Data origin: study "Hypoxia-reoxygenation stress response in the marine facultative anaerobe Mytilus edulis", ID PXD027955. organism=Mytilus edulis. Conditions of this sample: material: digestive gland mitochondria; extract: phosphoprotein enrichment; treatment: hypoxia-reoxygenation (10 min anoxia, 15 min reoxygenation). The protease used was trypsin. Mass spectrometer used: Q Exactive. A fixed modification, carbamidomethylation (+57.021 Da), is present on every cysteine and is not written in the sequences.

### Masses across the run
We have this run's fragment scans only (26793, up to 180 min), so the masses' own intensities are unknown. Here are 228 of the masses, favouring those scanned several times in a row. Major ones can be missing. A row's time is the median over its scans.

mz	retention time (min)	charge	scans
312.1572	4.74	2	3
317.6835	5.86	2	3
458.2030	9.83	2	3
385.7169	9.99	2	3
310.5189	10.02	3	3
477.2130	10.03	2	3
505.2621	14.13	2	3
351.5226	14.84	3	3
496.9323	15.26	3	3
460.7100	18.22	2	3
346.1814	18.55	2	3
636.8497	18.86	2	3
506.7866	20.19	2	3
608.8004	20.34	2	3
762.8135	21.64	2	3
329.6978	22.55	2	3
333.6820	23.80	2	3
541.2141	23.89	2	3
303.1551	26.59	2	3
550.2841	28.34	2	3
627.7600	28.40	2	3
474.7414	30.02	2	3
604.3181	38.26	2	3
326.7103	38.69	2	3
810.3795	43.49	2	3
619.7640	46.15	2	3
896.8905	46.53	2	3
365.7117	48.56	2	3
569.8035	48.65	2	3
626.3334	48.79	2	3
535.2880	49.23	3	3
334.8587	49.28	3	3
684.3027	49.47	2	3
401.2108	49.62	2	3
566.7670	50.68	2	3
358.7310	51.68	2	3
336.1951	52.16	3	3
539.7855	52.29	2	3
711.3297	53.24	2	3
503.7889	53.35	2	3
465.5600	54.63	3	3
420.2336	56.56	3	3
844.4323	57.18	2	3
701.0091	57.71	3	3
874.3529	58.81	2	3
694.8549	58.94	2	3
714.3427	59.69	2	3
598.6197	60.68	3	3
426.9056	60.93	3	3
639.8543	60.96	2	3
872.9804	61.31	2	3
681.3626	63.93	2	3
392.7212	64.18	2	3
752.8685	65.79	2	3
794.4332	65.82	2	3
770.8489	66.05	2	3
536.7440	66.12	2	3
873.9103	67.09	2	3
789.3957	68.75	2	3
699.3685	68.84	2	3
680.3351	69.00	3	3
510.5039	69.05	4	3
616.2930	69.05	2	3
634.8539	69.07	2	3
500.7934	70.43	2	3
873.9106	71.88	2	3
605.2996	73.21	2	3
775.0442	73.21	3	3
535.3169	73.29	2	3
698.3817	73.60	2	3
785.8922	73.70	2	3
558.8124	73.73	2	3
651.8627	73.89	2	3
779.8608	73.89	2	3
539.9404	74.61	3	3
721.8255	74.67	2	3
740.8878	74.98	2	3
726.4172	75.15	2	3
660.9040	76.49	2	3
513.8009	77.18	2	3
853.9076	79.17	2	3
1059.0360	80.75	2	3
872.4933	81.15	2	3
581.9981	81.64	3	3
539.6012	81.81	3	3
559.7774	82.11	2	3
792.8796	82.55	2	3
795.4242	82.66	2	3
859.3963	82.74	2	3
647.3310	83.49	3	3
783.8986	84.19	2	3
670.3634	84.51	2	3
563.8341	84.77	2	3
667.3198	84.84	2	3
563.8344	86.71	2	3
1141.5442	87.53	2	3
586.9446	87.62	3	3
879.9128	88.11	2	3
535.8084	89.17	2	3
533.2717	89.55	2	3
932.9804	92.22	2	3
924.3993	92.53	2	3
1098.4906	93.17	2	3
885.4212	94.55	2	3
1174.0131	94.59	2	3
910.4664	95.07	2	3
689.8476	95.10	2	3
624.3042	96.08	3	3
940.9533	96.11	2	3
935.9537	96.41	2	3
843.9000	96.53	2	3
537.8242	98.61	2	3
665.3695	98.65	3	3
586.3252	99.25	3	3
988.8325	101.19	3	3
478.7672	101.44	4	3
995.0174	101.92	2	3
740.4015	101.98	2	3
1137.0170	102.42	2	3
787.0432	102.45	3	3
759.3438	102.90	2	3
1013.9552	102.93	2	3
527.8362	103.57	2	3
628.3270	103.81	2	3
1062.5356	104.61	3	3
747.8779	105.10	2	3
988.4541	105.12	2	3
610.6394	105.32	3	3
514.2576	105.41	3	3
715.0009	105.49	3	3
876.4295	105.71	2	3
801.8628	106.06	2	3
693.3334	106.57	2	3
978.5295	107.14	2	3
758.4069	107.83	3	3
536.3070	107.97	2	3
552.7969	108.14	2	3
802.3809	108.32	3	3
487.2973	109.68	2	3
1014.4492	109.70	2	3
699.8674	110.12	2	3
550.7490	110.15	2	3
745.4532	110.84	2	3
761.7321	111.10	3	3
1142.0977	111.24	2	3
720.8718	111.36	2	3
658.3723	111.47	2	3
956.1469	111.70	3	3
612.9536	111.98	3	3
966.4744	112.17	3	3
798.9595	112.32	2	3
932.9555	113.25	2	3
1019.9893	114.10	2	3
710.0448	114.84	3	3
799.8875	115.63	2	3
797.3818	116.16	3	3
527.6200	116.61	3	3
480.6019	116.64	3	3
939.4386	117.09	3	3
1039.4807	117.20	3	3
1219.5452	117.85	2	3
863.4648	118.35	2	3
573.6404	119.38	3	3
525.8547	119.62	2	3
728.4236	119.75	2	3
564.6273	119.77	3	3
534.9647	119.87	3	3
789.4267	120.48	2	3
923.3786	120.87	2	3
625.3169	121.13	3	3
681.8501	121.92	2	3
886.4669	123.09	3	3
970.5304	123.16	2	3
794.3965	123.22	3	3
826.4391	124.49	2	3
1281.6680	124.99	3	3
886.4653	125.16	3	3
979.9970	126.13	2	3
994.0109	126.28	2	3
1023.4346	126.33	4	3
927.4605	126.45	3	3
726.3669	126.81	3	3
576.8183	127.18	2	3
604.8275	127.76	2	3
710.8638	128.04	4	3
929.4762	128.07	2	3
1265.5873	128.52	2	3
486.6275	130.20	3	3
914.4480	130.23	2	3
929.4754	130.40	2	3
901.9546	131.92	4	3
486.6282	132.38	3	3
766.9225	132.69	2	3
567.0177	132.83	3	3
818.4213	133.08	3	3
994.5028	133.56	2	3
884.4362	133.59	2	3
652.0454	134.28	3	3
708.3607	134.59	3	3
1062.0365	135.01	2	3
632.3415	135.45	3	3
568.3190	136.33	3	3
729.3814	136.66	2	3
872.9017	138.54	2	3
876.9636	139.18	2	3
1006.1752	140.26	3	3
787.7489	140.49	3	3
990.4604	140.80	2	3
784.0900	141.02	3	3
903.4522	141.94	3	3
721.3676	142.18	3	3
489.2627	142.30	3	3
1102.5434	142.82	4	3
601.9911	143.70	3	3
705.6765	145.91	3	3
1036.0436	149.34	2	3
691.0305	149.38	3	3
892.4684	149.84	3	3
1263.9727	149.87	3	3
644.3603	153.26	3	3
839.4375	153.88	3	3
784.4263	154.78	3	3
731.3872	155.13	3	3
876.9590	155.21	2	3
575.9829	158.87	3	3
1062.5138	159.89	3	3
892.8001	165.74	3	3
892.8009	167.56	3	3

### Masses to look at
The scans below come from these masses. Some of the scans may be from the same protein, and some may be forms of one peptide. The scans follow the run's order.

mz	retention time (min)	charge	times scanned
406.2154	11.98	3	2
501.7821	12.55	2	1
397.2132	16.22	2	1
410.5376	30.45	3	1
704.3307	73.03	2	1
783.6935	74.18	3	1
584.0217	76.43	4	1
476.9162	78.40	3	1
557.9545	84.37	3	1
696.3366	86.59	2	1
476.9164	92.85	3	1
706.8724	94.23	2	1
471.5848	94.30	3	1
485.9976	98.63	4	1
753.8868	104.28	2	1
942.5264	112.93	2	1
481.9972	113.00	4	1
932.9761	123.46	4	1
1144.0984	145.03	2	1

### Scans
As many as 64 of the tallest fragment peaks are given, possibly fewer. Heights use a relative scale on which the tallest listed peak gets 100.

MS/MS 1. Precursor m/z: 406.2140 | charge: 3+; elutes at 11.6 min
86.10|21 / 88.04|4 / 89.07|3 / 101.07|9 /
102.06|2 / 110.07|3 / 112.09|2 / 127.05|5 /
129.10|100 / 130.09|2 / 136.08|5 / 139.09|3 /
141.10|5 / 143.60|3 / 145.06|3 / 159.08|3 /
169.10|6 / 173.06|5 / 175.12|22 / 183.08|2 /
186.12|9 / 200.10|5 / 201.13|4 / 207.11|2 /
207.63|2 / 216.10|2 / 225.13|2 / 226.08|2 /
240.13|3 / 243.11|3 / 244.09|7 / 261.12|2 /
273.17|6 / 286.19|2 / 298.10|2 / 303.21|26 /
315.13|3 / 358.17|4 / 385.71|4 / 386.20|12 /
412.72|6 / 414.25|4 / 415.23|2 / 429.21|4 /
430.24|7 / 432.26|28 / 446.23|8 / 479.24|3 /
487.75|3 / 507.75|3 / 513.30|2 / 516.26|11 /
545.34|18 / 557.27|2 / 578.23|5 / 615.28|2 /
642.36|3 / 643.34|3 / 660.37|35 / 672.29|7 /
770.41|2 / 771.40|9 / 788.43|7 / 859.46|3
Rank 1: GKGDAQDIEKR
Confidence: secure, 99%
Could also be: none
Source protein: Heat shock protein 60 (MEDL_10529, A0A8S3QF81)
Peak assignments: y5 660.37; y3 432.26; y2 303.21; y1 175.12; imm(L/I) 86.10; y4 545.34; y6-NH3^2 386.20; y9^2 516.26; y6-NH3 771.40; imm(Q) 101.07; b2 186.12; y7^2 430.24; y6 788.43; b7 672.29; internal QD 244.09; y4^2 273.17; b2-NH3 169.10; internal GD 173.06; internal AQ 200.10; b4 358.17; b5 429.21; imm(D) 88.04; y3-H2O 414.25; y6-H2O^2 385.71; y7 859.46; y5-NH3 643.34; y8^2 487.75; internal DAQ 315.13; y9-NH3^2 507.75; y5-H2O 642.36; y2-NH3^2 143.60; y8-NH3^2 479.24; internal GD-CO 145.06; y2-NH3 286.19; imm(E) 102.06; y3-NH3 415.23; imm(R-NH3) 112.09; y3-H2O^2 207.63; internal QD-CO 216.10; y6-H2O 770.41; b3-H2O 225.13; b6 557.27

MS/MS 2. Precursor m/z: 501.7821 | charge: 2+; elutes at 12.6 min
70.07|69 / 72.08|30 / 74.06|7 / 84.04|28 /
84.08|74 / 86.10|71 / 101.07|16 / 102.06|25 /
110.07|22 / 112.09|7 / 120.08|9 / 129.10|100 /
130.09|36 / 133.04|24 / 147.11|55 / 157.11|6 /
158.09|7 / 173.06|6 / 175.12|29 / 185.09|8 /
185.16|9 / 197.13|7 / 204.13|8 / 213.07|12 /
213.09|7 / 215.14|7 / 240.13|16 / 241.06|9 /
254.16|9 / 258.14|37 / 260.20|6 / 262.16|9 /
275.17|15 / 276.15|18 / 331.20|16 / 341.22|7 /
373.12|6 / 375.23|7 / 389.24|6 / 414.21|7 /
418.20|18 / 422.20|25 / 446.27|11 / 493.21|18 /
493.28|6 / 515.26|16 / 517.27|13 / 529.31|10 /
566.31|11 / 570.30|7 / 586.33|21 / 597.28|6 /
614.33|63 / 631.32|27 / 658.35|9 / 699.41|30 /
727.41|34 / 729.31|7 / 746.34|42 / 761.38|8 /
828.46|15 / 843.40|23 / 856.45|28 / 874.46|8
Rank 1: RINTEIEK
Confidence: uncertain, 40%
Could also be: RQETVIEK, outside chance, 15%
Peak assignments (top candidate): y1-H2O 129.10; imm(K-NH3) 84.08; imm(L/I) 86.10; b5 614.33; y1 147.11; y2-H2O 258.14; y1-NH3 130.09; b6 727.41; a6 699.41; imm(E-H2O) 84.04; b7 856.45; imm(E) 102.06; a5 586.33; y2 276.15; y7-H2O 828.46; imm(R-NH3) 112.09; imm(T) 74.06; precursor-NH3^2 493.28; y3 389.24

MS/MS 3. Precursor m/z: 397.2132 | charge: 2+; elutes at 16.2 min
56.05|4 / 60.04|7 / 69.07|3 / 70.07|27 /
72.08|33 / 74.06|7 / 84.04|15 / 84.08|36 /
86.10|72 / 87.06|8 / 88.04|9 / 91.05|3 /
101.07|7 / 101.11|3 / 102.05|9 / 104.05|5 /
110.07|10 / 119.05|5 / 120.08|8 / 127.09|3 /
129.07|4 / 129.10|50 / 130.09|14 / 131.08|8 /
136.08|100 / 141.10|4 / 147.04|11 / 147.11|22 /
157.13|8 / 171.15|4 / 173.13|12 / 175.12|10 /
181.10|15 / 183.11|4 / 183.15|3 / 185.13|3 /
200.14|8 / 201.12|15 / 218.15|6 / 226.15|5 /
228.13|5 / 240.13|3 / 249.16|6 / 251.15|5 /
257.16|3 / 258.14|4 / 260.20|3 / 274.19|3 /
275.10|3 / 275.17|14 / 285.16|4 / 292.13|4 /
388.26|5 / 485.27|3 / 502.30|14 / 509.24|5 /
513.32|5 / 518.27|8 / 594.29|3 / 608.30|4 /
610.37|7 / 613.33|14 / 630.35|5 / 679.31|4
Rank 1: YQNIGAK
Confidence: secure, 99%
Could also be: none
Source protein: Heat shock protein 60 (MEDL_10529, A0A8S3QF81)
Peak assignments: imm(Y) 136.08; imm(L/I) 86.10; y1-H2O 129.10; imm(K-NH3) 84.08; y1 147.11; y2-NH3 201.12; imm(Q-NH3) 84.04; y3 275.17; y6-NH3 613.33; y5 502.30; y1-NH3 130.09; imm(N) 87.06; y2-H2O 200.14; imm(Q) 101.07; y2 218.15; y4 388.26; y6 630.35; internal NI 228.13; b2 292.13; internal GA 129.07; internal NIG 285.16; y3-NH3 258.14; b2-NH3 275.10; y5-NH3 485.27; y3-H2O 257.16; imm(K) 101.11

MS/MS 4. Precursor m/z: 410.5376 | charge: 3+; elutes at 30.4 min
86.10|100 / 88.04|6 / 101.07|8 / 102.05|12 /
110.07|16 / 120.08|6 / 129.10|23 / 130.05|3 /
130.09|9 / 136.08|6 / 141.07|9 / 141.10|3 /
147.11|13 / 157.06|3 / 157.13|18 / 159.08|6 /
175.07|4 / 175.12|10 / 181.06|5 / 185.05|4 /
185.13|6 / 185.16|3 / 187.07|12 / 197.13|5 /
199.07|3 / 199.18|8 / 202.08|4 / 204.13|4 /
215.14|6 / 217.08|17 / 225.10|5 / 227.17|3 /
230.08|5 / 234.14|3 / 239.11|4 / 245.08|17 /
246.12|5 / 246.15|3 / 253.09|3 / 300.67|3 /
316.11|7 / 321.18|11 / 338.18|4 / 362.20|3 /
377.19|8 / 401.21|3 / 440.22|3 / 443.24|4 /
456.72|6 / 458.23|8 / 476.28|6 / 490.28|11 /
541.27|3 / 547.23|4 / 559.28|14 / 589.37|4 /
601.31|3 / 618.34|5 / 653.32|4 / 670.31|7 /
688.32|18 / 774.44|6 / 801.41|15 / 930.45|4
Rank 1: LADELETHSSK
Confidence: secure, 99%
Could also be: none
Source protein: procollagen-proline 4-dioxygenase (MEDL_30226, A0A8S3S615)
Peak assignments: imm(L/I) 86.10; y1-H2O 129.10; a2 157.13; y6 688.32; internal DE 245.08; internal DE-CO 217.08; imm(H) 110.07; y7 801.41; y5 559.28; y1 147.11; internal AD 187.07; imm(E) 102.05; y3 321.18; y1-NH3 130.09; y4 458.23; y6-H2O 670.31; internal ADE 316.11; b2 185.13; internal AD-CO 159.08; imm(D) 88.04; y8-H2O^2 456.72; internal HS 225.10; internal SS 175.07; internal TH 239.11; y8 930.45; y4-H2O 440.22; y7^2 401.21; y2 234.14; internal SS-H2O 157.06; y5-H2O 541.27

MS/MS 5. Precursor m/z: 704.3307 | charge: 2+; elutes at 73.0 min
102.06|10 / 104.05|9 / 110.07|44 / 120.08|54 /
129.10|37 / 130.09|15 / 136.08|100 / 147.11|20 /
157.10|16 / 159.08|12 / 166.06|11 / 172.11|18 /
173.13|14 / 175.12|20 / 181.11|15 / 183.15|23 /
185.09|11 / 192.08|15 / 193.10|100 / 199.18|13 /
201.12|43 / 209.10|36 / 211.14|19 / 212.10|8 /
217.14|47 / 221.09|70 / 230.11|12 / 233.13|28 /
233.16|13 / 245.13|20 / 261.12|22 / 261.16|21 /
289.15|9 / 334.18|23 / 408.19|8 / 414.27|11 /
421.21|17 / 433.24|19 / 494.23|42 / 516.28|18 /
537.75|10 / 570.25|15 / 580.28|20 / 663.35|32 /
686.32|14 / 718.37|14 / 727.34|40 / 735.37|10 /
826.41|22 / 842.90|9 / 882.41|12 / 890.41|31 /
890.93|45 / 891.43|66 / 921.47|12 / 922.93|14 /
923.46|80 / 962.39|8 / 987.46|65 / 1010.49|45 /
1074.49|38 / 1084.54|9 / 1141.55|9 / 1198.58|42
Rank 1: GYISPYFM[Oxidation]NTAK
Confidence: secure, 99%
Could also be: none
Source protein: Heat shock protein 60 (MEDL_10529, A0A8S3QF81)
Peak assignments: imm(Y) 136.08; a2 193.10; y8-CH4SO 923.46; b2 221.09; y8 987.46; imm(F) 120.08; y9-CH4SO 1010.49; y2-NH3 201.12; y8^2 494.23; y6 727.34; y9 1074.49; y1-H2O 129.10; y6-CH4SO 663.35; y7 890.41; internal PY-CO 233.13; b3 334.18; internal PY 261.12; y7-CH4SO 826.41; y5 580.28; y1 147.11; y4 433.24; y5-CH4SO 516.28; b4 421.21; internal SP-CO 157.10; y1-NH3 130.09; internal SP 185.09; y9^2 537.75; imm(M) 104.05; internal PYF 408.19

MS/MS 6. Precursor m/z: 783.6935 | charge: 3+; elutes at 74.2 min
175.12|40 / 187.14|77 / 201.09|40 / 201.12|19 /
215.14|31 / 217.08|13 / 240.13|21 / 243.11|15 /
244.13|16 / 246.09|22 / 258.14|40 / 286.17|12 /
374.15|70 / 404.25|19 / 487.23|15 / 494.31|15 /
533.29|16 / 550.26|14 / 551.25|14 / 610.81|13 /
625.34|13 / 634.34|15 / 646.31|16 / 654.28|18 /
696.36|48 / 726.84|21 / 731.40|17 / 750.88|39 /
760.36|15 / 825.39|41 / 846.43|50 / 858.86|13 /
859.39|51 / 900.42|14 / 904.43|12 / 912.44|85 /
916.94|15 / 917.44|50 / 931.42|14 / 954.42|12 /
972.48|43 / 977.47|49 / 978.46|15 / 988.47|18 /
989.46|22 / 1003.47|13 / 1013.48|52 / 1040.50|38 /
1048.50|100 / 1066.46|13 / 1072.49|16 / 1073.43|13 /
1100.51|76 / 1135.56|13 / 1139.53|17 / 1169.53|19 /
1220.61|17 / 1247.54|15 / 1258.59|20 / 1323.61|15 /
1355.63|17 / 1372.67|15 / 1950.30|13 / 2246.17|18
Rank 1: MNQIKDEIEM[Oxidation]STSEYEKEK selected as M+1
Confidence: secure, 99%
Could also be: none
Source protein: Heat shock protein 60 (MEDL_10529, A0A8S3QF81)
Peak assignments: y7 912.44; y9 1100.51; b3 374.15; y8 1013.48; b7 859.39; y5 696.36; b8 972.48; y6 825.39; y2-H2O 258.14; b2 246.09; y3 404.25; y4 533.29; b4 487.23; y10 1247.54; y15^2 931.42; y14-NH3^2 858.86

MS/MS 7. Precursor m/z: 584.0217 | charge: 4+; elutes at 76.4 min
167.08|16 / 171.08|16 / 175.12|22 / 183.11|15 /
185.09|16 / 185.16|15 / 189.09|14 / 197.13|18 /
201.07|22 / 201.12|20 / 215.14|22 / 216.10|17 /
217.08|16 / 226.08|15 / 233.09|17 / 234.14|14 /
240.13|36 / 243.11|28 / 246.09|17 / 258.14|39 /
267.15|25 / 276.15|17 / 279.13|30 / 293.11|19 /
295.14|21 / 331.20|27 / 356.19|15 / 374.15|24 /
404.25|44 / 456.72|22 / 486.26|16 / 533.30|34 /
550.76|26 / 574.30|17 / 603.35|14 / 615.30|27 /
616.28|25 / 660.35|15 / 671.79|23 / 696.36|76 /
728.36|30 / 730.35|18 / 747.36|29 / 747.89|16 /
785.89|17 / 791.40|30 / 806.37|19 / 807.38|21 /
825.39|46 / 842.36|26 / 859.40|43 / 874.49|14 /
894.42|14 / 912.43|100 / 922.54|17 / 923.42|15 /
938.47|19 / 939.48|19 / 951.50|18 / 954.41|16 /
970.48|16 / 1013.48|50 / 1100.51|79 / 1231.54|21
Rank 1: MNQIKDEIEMSTSEYEKEK selected as M+1
Confidence: secure, 99%
Could also be: none
Source protein: Heat shock protein 60 (MEDL_10529, A0A8S3QF81)
Peak assignments: y7 912.43; y9 1100.51; y5 696.36; y8 1013.48; y6 825.39; y3 404.25; b7 859.40; y2-H2O 258.14; y4 533.30; internal NQ 243.11; y9^2 550.76; b7-NH3 842.36; y4^2 267.15; y10^2 616.28; b3 374.15; y11-H2O^2 671.79; y7^2 456.72; y10 1231.54; y6-H2O 807.38; internal EY 293.11; b6 730.35; b2 246.09; y2 276.15; internal ST-H2O 171.08; internal SE 217.08; y15^2 923.42; internal NQI 356.19; y7-H2O 894.42; internal ST 189.09

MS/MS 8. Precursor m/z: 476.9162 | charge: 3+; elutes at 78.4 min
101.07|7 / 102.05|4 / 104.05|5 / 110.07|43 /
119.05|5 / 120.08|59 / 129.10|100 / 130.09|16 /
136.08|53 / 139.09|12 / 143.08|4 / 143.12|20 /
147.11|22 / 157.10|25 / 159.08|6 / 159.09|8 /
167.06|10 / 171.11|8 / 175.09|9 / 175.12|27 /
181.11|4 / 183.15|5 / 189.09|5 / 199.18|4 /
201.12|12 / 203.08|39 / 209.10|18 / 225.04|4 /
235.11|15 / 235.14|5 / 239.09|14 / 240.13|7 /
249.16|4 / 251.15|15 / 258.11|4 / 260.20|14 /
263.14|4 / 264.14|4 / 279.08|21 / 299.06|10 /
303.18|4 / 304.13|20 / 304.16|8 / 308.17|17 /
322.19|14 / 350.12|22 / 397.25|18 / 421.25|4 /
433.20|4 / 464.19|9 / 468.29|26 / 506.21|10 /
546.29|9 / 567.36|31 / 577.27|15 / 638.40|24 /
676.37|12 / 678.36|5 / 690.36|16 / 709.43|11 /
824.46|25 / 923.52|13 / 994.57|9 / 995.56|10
Rank 1: GVM[Oxidation]MAVDAAVAHLK
Confidence: probable, 90%
Could also be: GVMM[Oxidation]AVDAAVAHLK, outside chance, 10%
Source protein: Heat shock protein 60 (MEDL_10529, A0A8S3QF81)
Peak assignments (top candidate): a2 129.10; imm(H) 110.07; internal MA 203.08; y5 567.36; y4 468.29; y8 824.46; b2 157.10; y6 638.40; y1 147.11; internal M[Oxidation]MA 350.12; internal M[Oxidation]M 279.08; b3 304.13; internal AV-CO 143.12; y3 397.25; internal AH 209.10; internal VAH 308.17; y1-NH3 130.09; internal HL 251.15; internal AHL 322.19; y2 260.20; y9 923.52; b2-H2O 139.09; y7 709.43; b5 506.21; y10 994.57; internal MA-CO 175.09; internal AV 171.11; b3-CH4SO 240.13; imm(M) 104.05; internal DAA 258.11; internal AA 143.08; internal AH-CO 181.11; internal VAHL 421.25

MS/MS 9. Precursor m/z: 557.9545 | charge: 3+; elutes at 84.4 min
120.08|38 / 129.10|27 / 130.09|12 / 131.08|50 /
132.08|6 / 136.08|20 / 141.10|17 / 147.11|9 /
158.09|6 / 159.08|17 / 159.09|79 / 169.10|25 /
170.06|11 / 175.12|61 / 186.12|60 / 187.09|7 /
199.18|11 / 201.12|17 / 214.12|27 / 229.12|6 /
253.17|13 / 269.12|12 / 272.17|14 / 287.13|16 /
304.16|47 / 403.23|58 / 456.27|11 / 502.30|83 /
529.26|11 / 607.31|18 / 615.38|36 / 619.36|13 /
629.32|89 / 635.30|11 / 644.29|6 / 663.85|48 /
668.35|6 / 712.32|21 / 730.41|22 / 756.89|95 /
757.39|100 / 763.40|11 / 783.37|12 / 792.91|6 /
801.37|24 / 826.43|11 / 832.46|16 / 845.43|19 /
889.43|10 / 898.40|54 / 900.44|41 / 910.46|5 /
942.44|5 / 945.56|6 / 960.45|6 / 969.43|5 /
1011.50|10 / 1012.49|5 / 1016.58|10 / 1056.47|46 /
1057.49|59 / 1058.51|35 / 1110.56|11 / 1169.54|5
Rank 1: SAWLRPDDDIVVER selected as M+1
Confidence: secure, 99%
Could also be: none
Source protein: procollagen-proline 4-dioxygenase (MEDL_30226, A0A8S3S615)
Peak assignments: y12^2 M+1 757.39; y12^2 756.89; y4 502.30; imm(W) 159.09; y1 175.12; y3 403.23; a2 131.08; y11^2 663.85; y2 304.16; b9 1056.47; y5 615.38; y6 730.41; y7 845.43; y10^2 607.31; b2 159.08; internal DI-CO 201.12; y2-NH3 287.13; internal WLR 456.27; y9^2 529.26; b7 826.43; y1-NH3 158.09; internal DI 229.12; y8-H2O 942.44

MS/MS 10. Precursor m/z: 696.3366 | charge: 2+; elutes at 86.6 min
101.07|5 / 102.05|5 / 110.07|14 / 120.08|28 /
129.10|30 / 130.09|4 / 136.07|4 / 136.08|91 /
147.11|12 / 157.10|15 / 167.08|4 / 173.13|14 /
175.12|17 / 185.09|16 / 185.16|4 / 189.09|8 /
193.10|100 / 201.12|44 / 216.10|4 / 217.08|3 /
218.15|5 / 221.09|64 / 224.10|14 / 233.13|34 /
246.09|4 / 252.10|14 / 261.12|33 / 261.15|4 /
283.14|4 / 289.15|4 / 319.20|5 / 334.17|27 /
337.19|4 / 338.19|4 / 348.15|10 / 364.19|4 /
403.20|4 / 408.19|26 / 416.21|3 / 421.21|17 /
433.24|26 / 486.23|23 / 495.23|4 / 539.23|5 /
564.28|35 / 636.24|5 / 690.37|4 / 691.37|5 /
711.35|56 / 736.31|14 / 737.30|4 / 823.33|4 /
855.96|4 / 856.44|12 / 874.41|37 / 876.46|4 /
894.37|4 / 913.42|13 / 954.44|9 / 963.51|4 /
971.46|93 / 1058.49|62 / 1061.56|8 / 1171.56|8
Against scan 5, the neutral mass is about 15.99 Da lighter. The peaks in common include scan 5's b2, b3, b4, y1 and y4. Moved by the same mass, divided by the ion's charge: that scan's y5 to 564.28, y6 to 711.35, y7 to 874.41, y8 to 971.46, y8^2 to 486.23.
Rank 1: GYISPYFMNTAK
Confidence: secure, 99%
Could also be: none
Source protein: Heat shock protein 60 (MEDL_10529, A0A8S3QF81)
Peak assignments: a2 193.10; y8 971.46; imm(Y) 136.08; b2 221.09; y9 1058.49; y6 711.35; y2-NH3 201.12; y7 874.41; y5 564.28; internal PY-CO 233.13; internal PY 261.12; y1-H2O 129.10; imm(F) 120.08; b3 334.17; y4 433.24; internal PYF 408.19; y8^2 486.23; b4 421.21; internal SP 185.09; internal SP-CO 157.10; y1 147.11; internal SPY 348.15; y8-NH3 954.44; y3 319.20; y2 218.15; internal PYFM 539.23; internal NT 216.10; internal MN 246.09; internal SP-H2O 167.08; internal YIS 364.19; b4-H2O 403.20; y1-NH3 130.09; y4-NH3 416.21

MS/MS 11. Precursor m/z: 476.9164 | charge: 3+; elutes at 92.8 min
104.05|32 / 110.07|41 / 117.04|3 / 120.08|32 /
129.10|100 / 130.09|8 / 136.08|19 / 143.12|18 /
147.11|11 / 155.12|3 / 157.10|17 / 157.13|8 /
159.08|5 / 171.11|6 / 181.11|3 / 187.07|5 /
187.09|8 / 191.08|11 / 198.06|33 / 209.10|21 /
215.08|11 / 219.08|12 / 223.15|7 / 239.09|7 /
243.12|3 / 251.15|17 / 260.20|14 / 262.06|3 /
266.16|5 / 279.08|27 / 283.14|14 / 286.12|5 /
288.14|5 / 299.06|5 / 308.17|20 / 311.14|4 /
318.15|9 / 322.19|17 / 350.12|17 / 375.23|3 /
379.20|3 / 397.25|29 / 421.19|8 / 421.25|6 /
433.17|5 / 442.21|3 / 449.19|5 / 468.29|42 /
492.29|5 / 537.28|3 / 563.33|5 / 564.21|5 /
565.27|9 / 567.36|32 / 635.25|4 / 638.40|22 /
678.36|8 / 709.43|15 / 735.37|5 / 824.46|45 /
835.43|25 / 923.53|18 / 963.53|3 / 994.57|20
The same precursor as scan 8, but 14 min later. A modification may sit on another residue here, which would move the fragments between the two sites. The peaks in common include scan 8's y3, y4, y5, y6, y7, y8, y9 and y10.
Rank 1: GVMM[Oxidation]AVDAAVAHLK
Confidence: probable, 90%
Could also be: GVM[Oxidation]MAVDAAVAHLK, outside chance, 10%
Source protein: Heat shock protein 60 (MEDL_10529, A0A8S3QF81)
Peak assignments (top candidate): a2 129.10; y8 824.46; y4 468.29; imm(H) 110.07; imm(M) 104.05; y5 567.36; y3 397.25; internal MM[Oxidation] 279.08; y6 638.40; internal AH 209.10; y10 994.57; internal VAH 308.17; y9 923.53; internal AV-CO 143.12; internal MM[Oxidation]A 350.12; b2 157.10; internal HL 251.15; internal AHL 322.19; y7 709.43; y2 260.20; internal M[Oxidation]A 219.08; y1 147.11; internal M[Oxidation]A-CO 191.08; internal M[Oxidation]AV 318.15; y1-NH3 130.09; internal HL-CO 223.15; internal AV 171.11; internal VAHL 421.25; internal DA-CO 159.08; internal M[Oxidation]AVD 433.17; b3 288.14; internal VMM[Oxidation]A 449.19; internal DA 187.07; b5-CH4SO 442.21; internal AVAH 379.20; internal AH-CO 181.11

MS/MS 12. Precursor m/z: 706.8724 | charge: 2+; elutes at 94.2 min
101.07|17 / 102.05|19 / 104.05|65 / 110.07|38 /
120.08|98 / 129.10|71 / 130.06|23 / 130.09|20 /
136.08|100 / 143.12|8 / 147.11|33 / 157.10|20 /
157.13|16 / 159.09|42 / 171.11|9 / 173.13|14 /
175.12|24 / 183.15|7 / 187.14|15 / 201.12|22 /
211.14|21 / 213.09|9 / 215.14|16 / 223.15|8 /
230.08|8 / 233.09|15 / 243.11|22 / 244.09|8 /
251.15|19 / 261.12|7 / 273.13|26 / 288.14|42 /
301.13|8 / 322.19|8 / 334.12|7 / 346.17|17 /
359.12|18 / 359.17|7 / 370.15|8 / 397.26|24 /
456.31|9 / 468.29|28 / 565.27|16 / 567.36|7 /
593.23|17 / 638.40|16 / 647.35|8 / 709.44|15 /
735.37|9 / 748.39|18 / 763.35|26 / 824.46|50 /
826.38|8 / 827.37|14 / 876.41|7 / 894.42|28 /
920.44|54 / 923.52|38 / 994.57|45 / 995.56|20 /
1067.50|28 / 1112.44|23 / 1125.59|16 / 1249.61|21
Compared with scan 8, the neutral mass is about 16.00 Da lighter. Recurring here: scan 8's y3, y4, y5, y6, y7, y8, y9 and y10. Shifted by that mass: that scan's b3 to 288.14.
Rank 1: GVMMAVDAAVAHLK
Confidence: secure, 99%
Could also be: none
Source protein: Heat shock protein 60 (MEDL_10529, A0A8S3QF81)
Peak assignments: a2 129.10; imm(M) 104.05; y8 824.46; y10 994.57; b3 288.14; imm(H) 110.07; y9 923.52; y1 147.11; y4 468.29; y3 397.26; b2 157.10; y1-NH3 130.09; y6 638.40; y11 1125.59; y7 709.44; internal AHL 322.19; y5 567.36; internal MMA 334.12

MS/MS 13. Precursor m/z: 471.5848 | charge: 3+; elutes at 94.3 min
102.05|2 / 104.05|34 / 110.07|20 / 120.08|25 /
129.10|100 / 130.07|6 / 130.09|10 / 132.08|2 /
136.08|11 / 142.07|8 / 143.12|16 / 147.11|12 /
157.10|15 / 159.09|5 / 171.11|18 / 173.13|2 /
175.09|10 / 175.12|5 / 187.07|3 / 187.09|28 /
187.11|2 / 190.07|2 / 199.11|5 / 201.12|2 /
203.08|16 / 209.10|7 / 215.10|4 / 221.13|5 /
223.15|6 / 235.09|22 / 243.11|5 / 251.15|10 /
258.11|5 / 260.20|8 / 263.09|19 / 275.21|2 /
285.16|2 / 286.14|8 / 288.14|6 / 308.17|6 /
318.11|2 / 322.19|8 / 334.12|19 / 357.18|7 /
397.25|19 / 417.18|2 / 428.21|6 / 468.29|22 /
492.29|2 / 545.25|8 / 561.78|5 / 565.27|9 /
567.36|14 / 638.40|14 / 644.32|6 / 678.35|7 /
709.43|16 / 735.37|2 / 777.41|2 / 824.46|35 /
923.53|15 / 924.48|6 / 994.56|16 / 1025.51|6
Same neutral mass as scan 12, at another charge and at about the same time. Recurring here: that scan's y3, y4, y5, y6, y7, y8, y9 and y10.
Rank 1: GVMMAVDAAVAHLK
Confidence: secure, 99%
Could also be: none
Source protein: Heat shock protein 60 (MEDL_10529, A0A8S3QF81)
Peak assignments: a2 129.10; y8 824.46; imm(M) 104.05; internal MM-CO 235.09; y4 468.29; imm(H) 110.07; internal MM 263.09; y3 397.25; internal MMA 334.12; internal AV 171.11; y10 994.56; internal MA 203.08; y7 709.43; internal AV-CO 143.12; b2 157.10; y9 923.53; y5 567.36; y6 638.40; y1 147.11; internal MA-CO 175.09; y1-NH3 130.09; internal HL 251.15; y2 260.20; internal AVD 286.14; internal AHL 322.19; internal AVDA 357.18; internal AH 209.10; internal VAH 308.17; internal HL-CO 223.15; b3 288.14; internal DAA 258.11; internal VD 215.10; internal DA 187.07; internal VD-CO 187.11; internal MAVD 417.18

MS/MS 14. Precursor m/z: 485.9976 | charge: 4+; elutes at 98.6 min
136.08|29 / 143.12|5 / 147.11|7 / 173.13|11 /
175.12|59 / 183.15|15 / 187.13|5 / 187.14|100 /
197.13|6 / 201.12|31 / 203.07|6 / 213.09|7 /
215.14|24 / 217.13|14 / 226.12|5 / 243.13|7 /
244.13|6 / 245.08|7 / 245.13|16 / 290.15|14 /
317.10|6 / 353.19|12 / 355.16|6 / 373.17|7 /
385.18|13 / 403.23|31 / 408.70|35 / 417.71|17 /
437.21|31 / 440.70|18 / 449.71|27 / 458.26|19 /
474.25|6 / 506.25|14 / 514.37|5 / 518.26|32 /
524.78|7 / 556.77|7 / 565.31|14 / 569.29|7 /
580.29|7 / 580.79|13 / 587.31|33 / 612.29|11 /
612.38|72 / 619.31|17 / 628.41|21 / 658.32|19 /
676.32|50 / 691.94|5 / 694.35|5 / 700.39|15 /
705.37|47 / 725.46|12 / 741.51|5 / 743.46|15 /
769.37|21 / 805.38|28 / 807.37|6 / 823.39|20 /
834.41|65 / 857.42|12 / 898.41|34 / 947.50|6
Rank 1: TLKDELETIEGM[Oxidation]KFDR
Confidence: secure, 99%
Could also be: none
Source protein: Heat shock protein 60 (MEDL_10529, A0A8S3QF81)
Peak assignments: a2 187.14; y7-CH4SO 834.41; y1 175.12; y6-CH4SO 705.37; y7 898.41; b5 587.31; y3 437.21; y7^2 449.71; b2 215.14; y6 769.37; b4 458.26; y7-H2O^2 440.70; y7-CH4SO^2 417.71; b6 700.39; y8^2 506.25; y4 565.31; y2 290.15; y6^2 385.18; y6-CH4SO^2 353.19; y10-H2O^2 612.29; b5-H2O 569.29; y9-CH4SO^2 524.78; y9^2 556.77; internal KDE 373.17; y8-CH4SO^2 474.25; internal KDE-H2O 355.16; b2-H2O 197.13

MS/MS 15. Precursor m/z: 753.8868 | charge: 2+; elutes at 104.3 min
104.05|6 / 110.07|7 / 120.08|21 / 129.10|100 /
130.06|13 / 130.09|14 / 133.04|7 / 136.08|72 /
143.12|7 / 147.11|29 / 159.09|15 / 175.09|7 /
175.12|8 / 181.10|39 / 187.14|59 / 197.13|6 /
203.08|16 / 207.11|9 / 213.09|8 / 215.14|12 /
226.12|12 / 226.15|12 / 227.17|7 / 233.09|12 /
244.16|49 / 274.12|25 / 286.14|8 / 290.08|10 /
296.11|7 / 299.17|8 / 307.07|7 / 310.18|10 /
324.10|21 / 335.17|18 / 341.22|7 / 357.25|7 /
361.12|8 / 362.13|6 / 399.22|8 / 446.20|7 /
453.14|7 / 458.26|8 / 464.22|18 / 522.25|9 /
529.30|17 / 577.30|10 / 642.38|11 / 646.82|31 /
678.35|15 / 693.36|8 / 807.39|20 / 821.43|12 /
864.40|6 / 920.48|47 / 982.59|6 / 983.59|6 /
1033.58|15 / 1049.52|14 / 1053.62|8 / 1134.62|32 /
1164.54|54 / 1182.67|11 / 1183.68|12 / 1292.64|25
Against scan 14, the neutral mass is about 434.20 Da lighter. Shared peaks include scan 14's b2 and b4. Moved by the same mass: that scan's y6 to 335.17 (y3 here), y7 to 464.22 (y4 here).
Rank 1: TLKDELETIEGMK
Confidence: secure, 99%
Could also be: none
Source protein: Heat shock protein 60 (MEDL_10529, A0A8S3QF81)
Peak assignments: y1-H2O 129.10; a2 187.14; y10 1164.54; y11^2 646.82; y1 147.11; y11 1292.64; y7 807.39; y4 464.22; y3 335.17; y6 678.35; y1-NH3 130.09; y9 1049.52; b2 215.14; y5 577.30; b4 458.26; y4-H2O 446.20; imm(M) 104.05; b2-H2O 197.13
Probably mixed in: YCEANLLLGDIPK, 2+, precursor 753.39. Ions: y2 244.16; b2 324.10; y3 357.25; b3 453.14; y5 529.30; y6 642.38; y9 982.59; y10 1053.62; y11 1182.67

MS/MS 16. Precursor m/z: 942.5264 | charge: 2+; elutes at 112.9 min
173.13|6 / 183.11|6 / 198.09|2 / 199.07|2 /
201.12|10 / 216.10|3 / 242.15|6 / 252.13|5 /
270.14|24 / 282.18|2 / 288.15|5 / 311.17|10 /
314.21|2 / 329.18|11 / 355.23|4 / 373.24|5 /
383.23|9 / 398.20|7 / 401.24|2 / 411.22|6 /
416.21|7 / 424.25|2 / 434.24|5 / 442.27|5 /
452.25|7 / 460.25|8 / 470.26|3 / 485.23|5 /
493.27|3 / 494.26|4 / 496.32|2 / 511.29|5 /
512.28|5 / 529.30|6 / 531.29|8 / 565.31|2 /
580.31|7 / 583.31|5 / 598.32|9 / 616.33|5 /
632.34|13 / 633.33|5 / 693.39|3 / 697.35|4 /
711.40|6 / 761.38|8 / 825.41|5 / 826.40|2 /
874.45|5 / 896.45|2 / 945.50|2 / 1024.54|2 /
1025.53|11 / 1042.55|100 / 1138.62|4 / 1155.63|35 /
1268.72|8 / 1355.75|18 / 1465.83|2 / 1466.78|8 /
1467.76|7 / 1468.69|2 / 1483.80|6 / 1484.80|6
Rank 1: ISSIQSIIPALETANQAK
Confidence: secure, 99%
Could also be: none
Source protein: Heat shock protein 60 (MEDL_10529, A0A8S3QF81)
Peak assignments: y10 1042.55; y11 1155.63; b3-H2O 270.14; y13 1355.75; y6 632.34; y3-NH3 329.18; y10-NH3 1025.53; b2 201.12; b4-H2O 383.23; b6-H2O 598.32; y14-NH3 1466.78; y7 761.38; y12 1268.72; y4 460.25; y5 531.29; internal SSIQ 416.21; a2 173.13; b7-H2O 711.40; internal IQ 242.15; y14 M+1 1484.80; internal PALE 411.22; b2-H2O 183.11; y14 1483.80; b5 529.30; internal IQSI 442.27; y8 874.45; a4 373.24; b5-H2O 511.29; b3 288.15; b6 616.33; y11-NH3 1138.62; internal QS 216.10; internal QS-H2O 198.09; b4 401.24; y10-H2O 1024.54; y9 945.50; internal IPA 282.18; internal SII 314.21

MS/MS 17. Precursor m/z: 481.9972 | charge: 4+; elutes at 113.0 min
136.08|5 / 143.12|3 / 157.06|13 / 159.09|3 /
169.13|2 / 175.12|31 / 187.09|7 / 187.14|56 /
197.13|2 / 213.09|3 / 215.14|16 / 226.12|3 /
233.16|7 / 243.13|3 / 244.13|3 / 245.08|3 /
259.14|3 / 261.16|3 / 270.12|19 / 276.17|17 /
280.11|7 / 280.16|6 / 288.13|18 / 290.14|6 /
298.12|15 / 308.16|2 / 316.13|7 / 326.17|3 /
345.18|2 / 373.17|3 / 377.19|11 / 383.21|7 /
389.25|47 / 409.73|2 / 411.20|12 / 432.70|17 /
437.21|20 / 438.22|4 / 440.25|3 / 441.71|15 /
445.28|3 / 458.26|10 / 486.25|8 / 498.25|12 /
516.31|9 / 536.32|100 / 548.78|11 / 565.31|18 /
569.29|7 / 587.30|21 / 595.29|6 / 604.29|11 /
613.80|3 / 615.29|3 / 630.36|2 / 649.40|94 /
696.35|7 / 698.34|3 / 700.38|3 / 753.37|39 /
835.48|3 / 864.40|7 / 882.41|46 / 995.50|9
Compared with scan 14, this peptide measures about 16.00 Da lighter. Shared peaks include scan 14's b2, b4, b5, b6, y1, y2, y3 and y4. Shifted by that mass, divided by the ion's charge: scan 14's y6 to 753.37, y6^2 to 377.19, y7 to 882.41, y7^2 to 441.71, y8^2 to 498.25.
Rank 1: TLKDELETIEGMKFDR
Confidence: secure, 99%
Could also be: none
Source protein: Heat shock protein 60 (MEDL_10529, A0A8S3QF81)
Peak assignments: a2 187.14; y7 882.41; y6 753.37; y1 175.12; b5 587.30; y3 437.21; y4 565.31; y7-H2O^2 432.70; b2 215.14; y7^2 441.71; y8^2 498.25; y6^2 377.19; y9^2 548.78; y10-H2O^2 604.29; b4 458.26; y8 995.50; internal LKDE 486.25; y5 696.35; b5-H2O 569.29; y7-H2O 864.40; y2 290.14; internal KDE 373.17; internal DE 245.08; b6 700.38; internal KD 244.13; b4-H2O 440.25; internal EL 243.13; b2-H2O 197.13

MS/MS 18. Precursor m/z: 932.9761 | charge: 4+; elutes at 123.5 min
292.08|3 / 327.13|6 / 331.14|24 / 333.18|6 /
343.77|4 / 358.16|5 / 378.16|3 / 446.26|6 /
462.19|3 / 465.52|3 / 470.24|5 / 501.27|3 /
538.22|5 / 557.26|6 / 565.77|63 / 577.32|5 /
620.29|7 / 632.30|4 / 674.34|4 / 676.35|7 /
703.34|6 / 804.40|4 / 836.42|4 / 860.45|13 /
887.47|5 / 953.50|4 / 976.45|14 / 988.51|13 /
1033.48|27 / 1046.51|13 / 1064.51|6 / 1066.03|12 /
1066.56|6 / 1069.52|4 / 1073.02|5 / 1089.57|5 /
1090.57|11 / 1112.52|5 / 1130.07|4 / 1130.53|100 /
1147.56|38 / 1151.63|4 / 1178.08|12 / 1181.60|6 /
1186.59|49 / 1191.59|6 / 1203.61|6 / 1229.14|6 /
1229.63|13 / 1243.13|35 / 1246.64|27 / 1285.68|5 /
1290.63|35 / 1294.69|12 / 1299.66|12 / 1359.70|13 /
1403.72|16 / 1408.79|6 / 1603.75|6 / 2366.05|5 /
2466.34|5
Rank 1: NLNQSEYDKVLDGTALRPDLEILPGGDQTEIGEK selected as M+1
Confidence: probable, 90%
Could also be: none
Source protein: ABCC1 (MEDL_68229, A0A8S3VJK1)
Peak assignments: y11 1130.53; y11^2 565.77; b21^2 1186.59; b22^2 1243.13; y10 1033.48; y9 976.45; b23^2 1299.66; b21-NH3^2 1178.08; y6 676.35; internal PGGD 327.13; y3 333.18; y4 446.26; y11-NH3^2 557.26; y23-H2O^2 1203.61; b4 470.24; y11-H2O 1112.52; internal DLE 358.16; y7 804.40

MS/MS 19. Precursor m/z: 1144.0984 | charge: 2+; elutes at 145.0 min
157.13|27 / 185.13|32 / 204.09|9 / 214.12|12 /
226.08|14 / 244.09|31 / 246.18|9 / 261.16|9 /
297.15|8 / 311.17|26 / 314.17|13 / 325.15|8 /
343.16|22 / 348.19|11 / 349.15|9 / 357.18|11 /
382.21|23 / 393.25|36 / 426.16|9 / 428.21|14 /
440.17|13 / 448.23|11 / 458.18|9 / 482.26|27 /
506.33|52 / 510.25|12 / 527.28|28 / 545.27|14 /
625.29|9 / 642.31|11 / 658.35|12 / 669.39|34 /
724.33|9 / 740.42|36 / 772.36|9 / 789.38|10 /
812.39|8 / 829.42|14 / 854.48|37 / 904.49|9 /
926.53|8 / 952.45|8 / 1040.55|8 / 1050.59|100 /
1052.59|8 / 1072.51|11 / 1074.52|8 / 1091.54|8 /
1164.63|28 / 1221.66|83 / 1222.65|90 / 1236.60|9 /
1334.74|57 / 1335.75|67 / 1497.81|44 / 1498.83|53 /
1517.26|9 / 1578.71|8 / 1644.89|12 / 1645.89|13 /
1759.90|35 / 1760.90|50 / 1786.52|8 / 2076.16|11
Rank 1: ALENVDFYLGNPVNAYLFVK selected as M+1
Confidence: secure, 99%
Could also be: none
Source protein: procollagen-proline 4-dioxygenase (MEDL_30226, A0A8S3S615)
Peak assignments: y9 1050.59; y11 1221.66; y12 M+1 1335.75; y12 1334.74; y13 M+1 1498.83; y4 506.33; y15 M+1 1760.90; y13 1497.81; y7 854.48; y6 740.42; y3 393.25; y15 1759.90; y5 669.39; b2 185.13; internal EN 244.09; y10 1164.63; b5 527.28; a2 157.13; internal NPV 311.17; internal LGNP 382.21; internal ENV 343.16; b4 428.21; internal EN-H2O 226.08; internal PVNAY 545.27; y14 M+1 1645.89; b3 314.17; internal NV 214.12; internal PVNAYL 658.35; b5-NH3 510.25; y14 1644.89; internal LEN 357.18; internal AYL 348.19; b6 642.31; b7 789.38; b7-NH3 772.36; b6-NH3 625.29; internal ENVD 458.18; y2 246.18; internal LF 261.16; internal NAY 349.15; internal DFY 426.16; b11 1236.60; internal ENV-H2O 325.15; b8 952.45

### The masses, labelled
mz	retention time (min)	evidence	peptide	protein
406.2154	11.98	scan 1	GKGDAQDIEKR	Heat shock protein 60 (A0A8S3QF81)
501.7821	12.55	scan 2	RINTEIEK (only a guess)	-
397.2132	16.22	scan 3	YQNIGAK	Heat shock protein 60 (A0A8S3QF81)
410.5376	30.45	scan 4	LADELETHSSK	procollagen-proline 4-dioxygenase (A0A8S3S615)
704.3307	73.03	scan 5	GYISPYFM[Oxidation]NTAK	Heat shock protein 60 (A0A8S3QF81)
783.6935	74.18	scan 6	MNQIKDEIEM[Oxidation]STSEYEKEK selected as M+1	Heat shock protein 60 (A0A8S3QF81)
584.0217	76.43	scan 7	MNQIKDEIEMSTSEYEKEK selected as M+1	Heat shock protein 60 (A0A8S3QF81)
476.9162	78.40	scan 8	GVM[Oxidation]MAVDAAVAHLK (site uncertain)	Heat shock protein 60 (A0A8S3QF81)
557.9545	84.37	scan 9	SAWLRPDDDIVVER selected as M+1	procollagen-proline 4-dioxygenase (A0A8S3S615)
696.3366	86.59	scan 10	GYISPYFMNTAK	Heat shock protein 60 (A0A8S3QF81)
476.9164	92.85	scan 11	GVMM[Oxidation]AVDAAVAHLK (site uncertain)	Heat shock protein 60 (A0A8S3QF81)
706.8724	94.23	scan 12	GVMMAVDAAVAHLK	Heat shock protein 60 (A0A8S3QF81)
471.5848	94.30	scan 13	GVMMAVDAAVAHLK	Heat shock protein 60 (A0A8S3QF81)
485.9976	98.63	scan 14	TLKDELETIEGM[Oxidation]KFDR	Heat shock protein 60 (A0A8S3QF81)
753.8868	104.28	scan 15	TLKDELETIEGMK	Heat shock protein 60 (A0A8S3QF81)
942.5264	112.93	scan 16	ISSIQSIIPALETANQAK	Heat shock protein 60 (A0A8S3QF81)
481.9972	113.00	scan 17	TLKDELETIEGMKFDR	Heat shock protein 60 (A0A8S3QF81)
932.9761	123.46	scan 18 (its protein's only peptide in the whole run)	NLNQSEYDKVLDGTALRPDLEILPGGDQTEIGEK selected as M+1	ABCC1 (A0A8S3VJK1) (rests on one peptide)
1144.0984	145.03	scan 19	ALENVDFYLGNPVNAYLFVK selected as M+1	procollagen-proline 4-dioxygenase (A0A8S3S615)

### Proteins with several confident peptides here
- Scans 1, 3, 5, 6, 7, 8, 10, 11, 12, 13, 14, 15, 16 and 17: 8 peptides of Heat shock protein 60 (MEDL_10529, A0A8S3QF81). These scans cover residues 113-119, 166-179, 229-256, 274-291 and 383-412 of its 602 residues.
- Scans 4, 9 and 19: 3 peptides of procollagen-proline 4-dioxygenase (MEDL_30226, A0A8S3S615). These scans cover residues 59-89 and 435-448 of its 586 residues.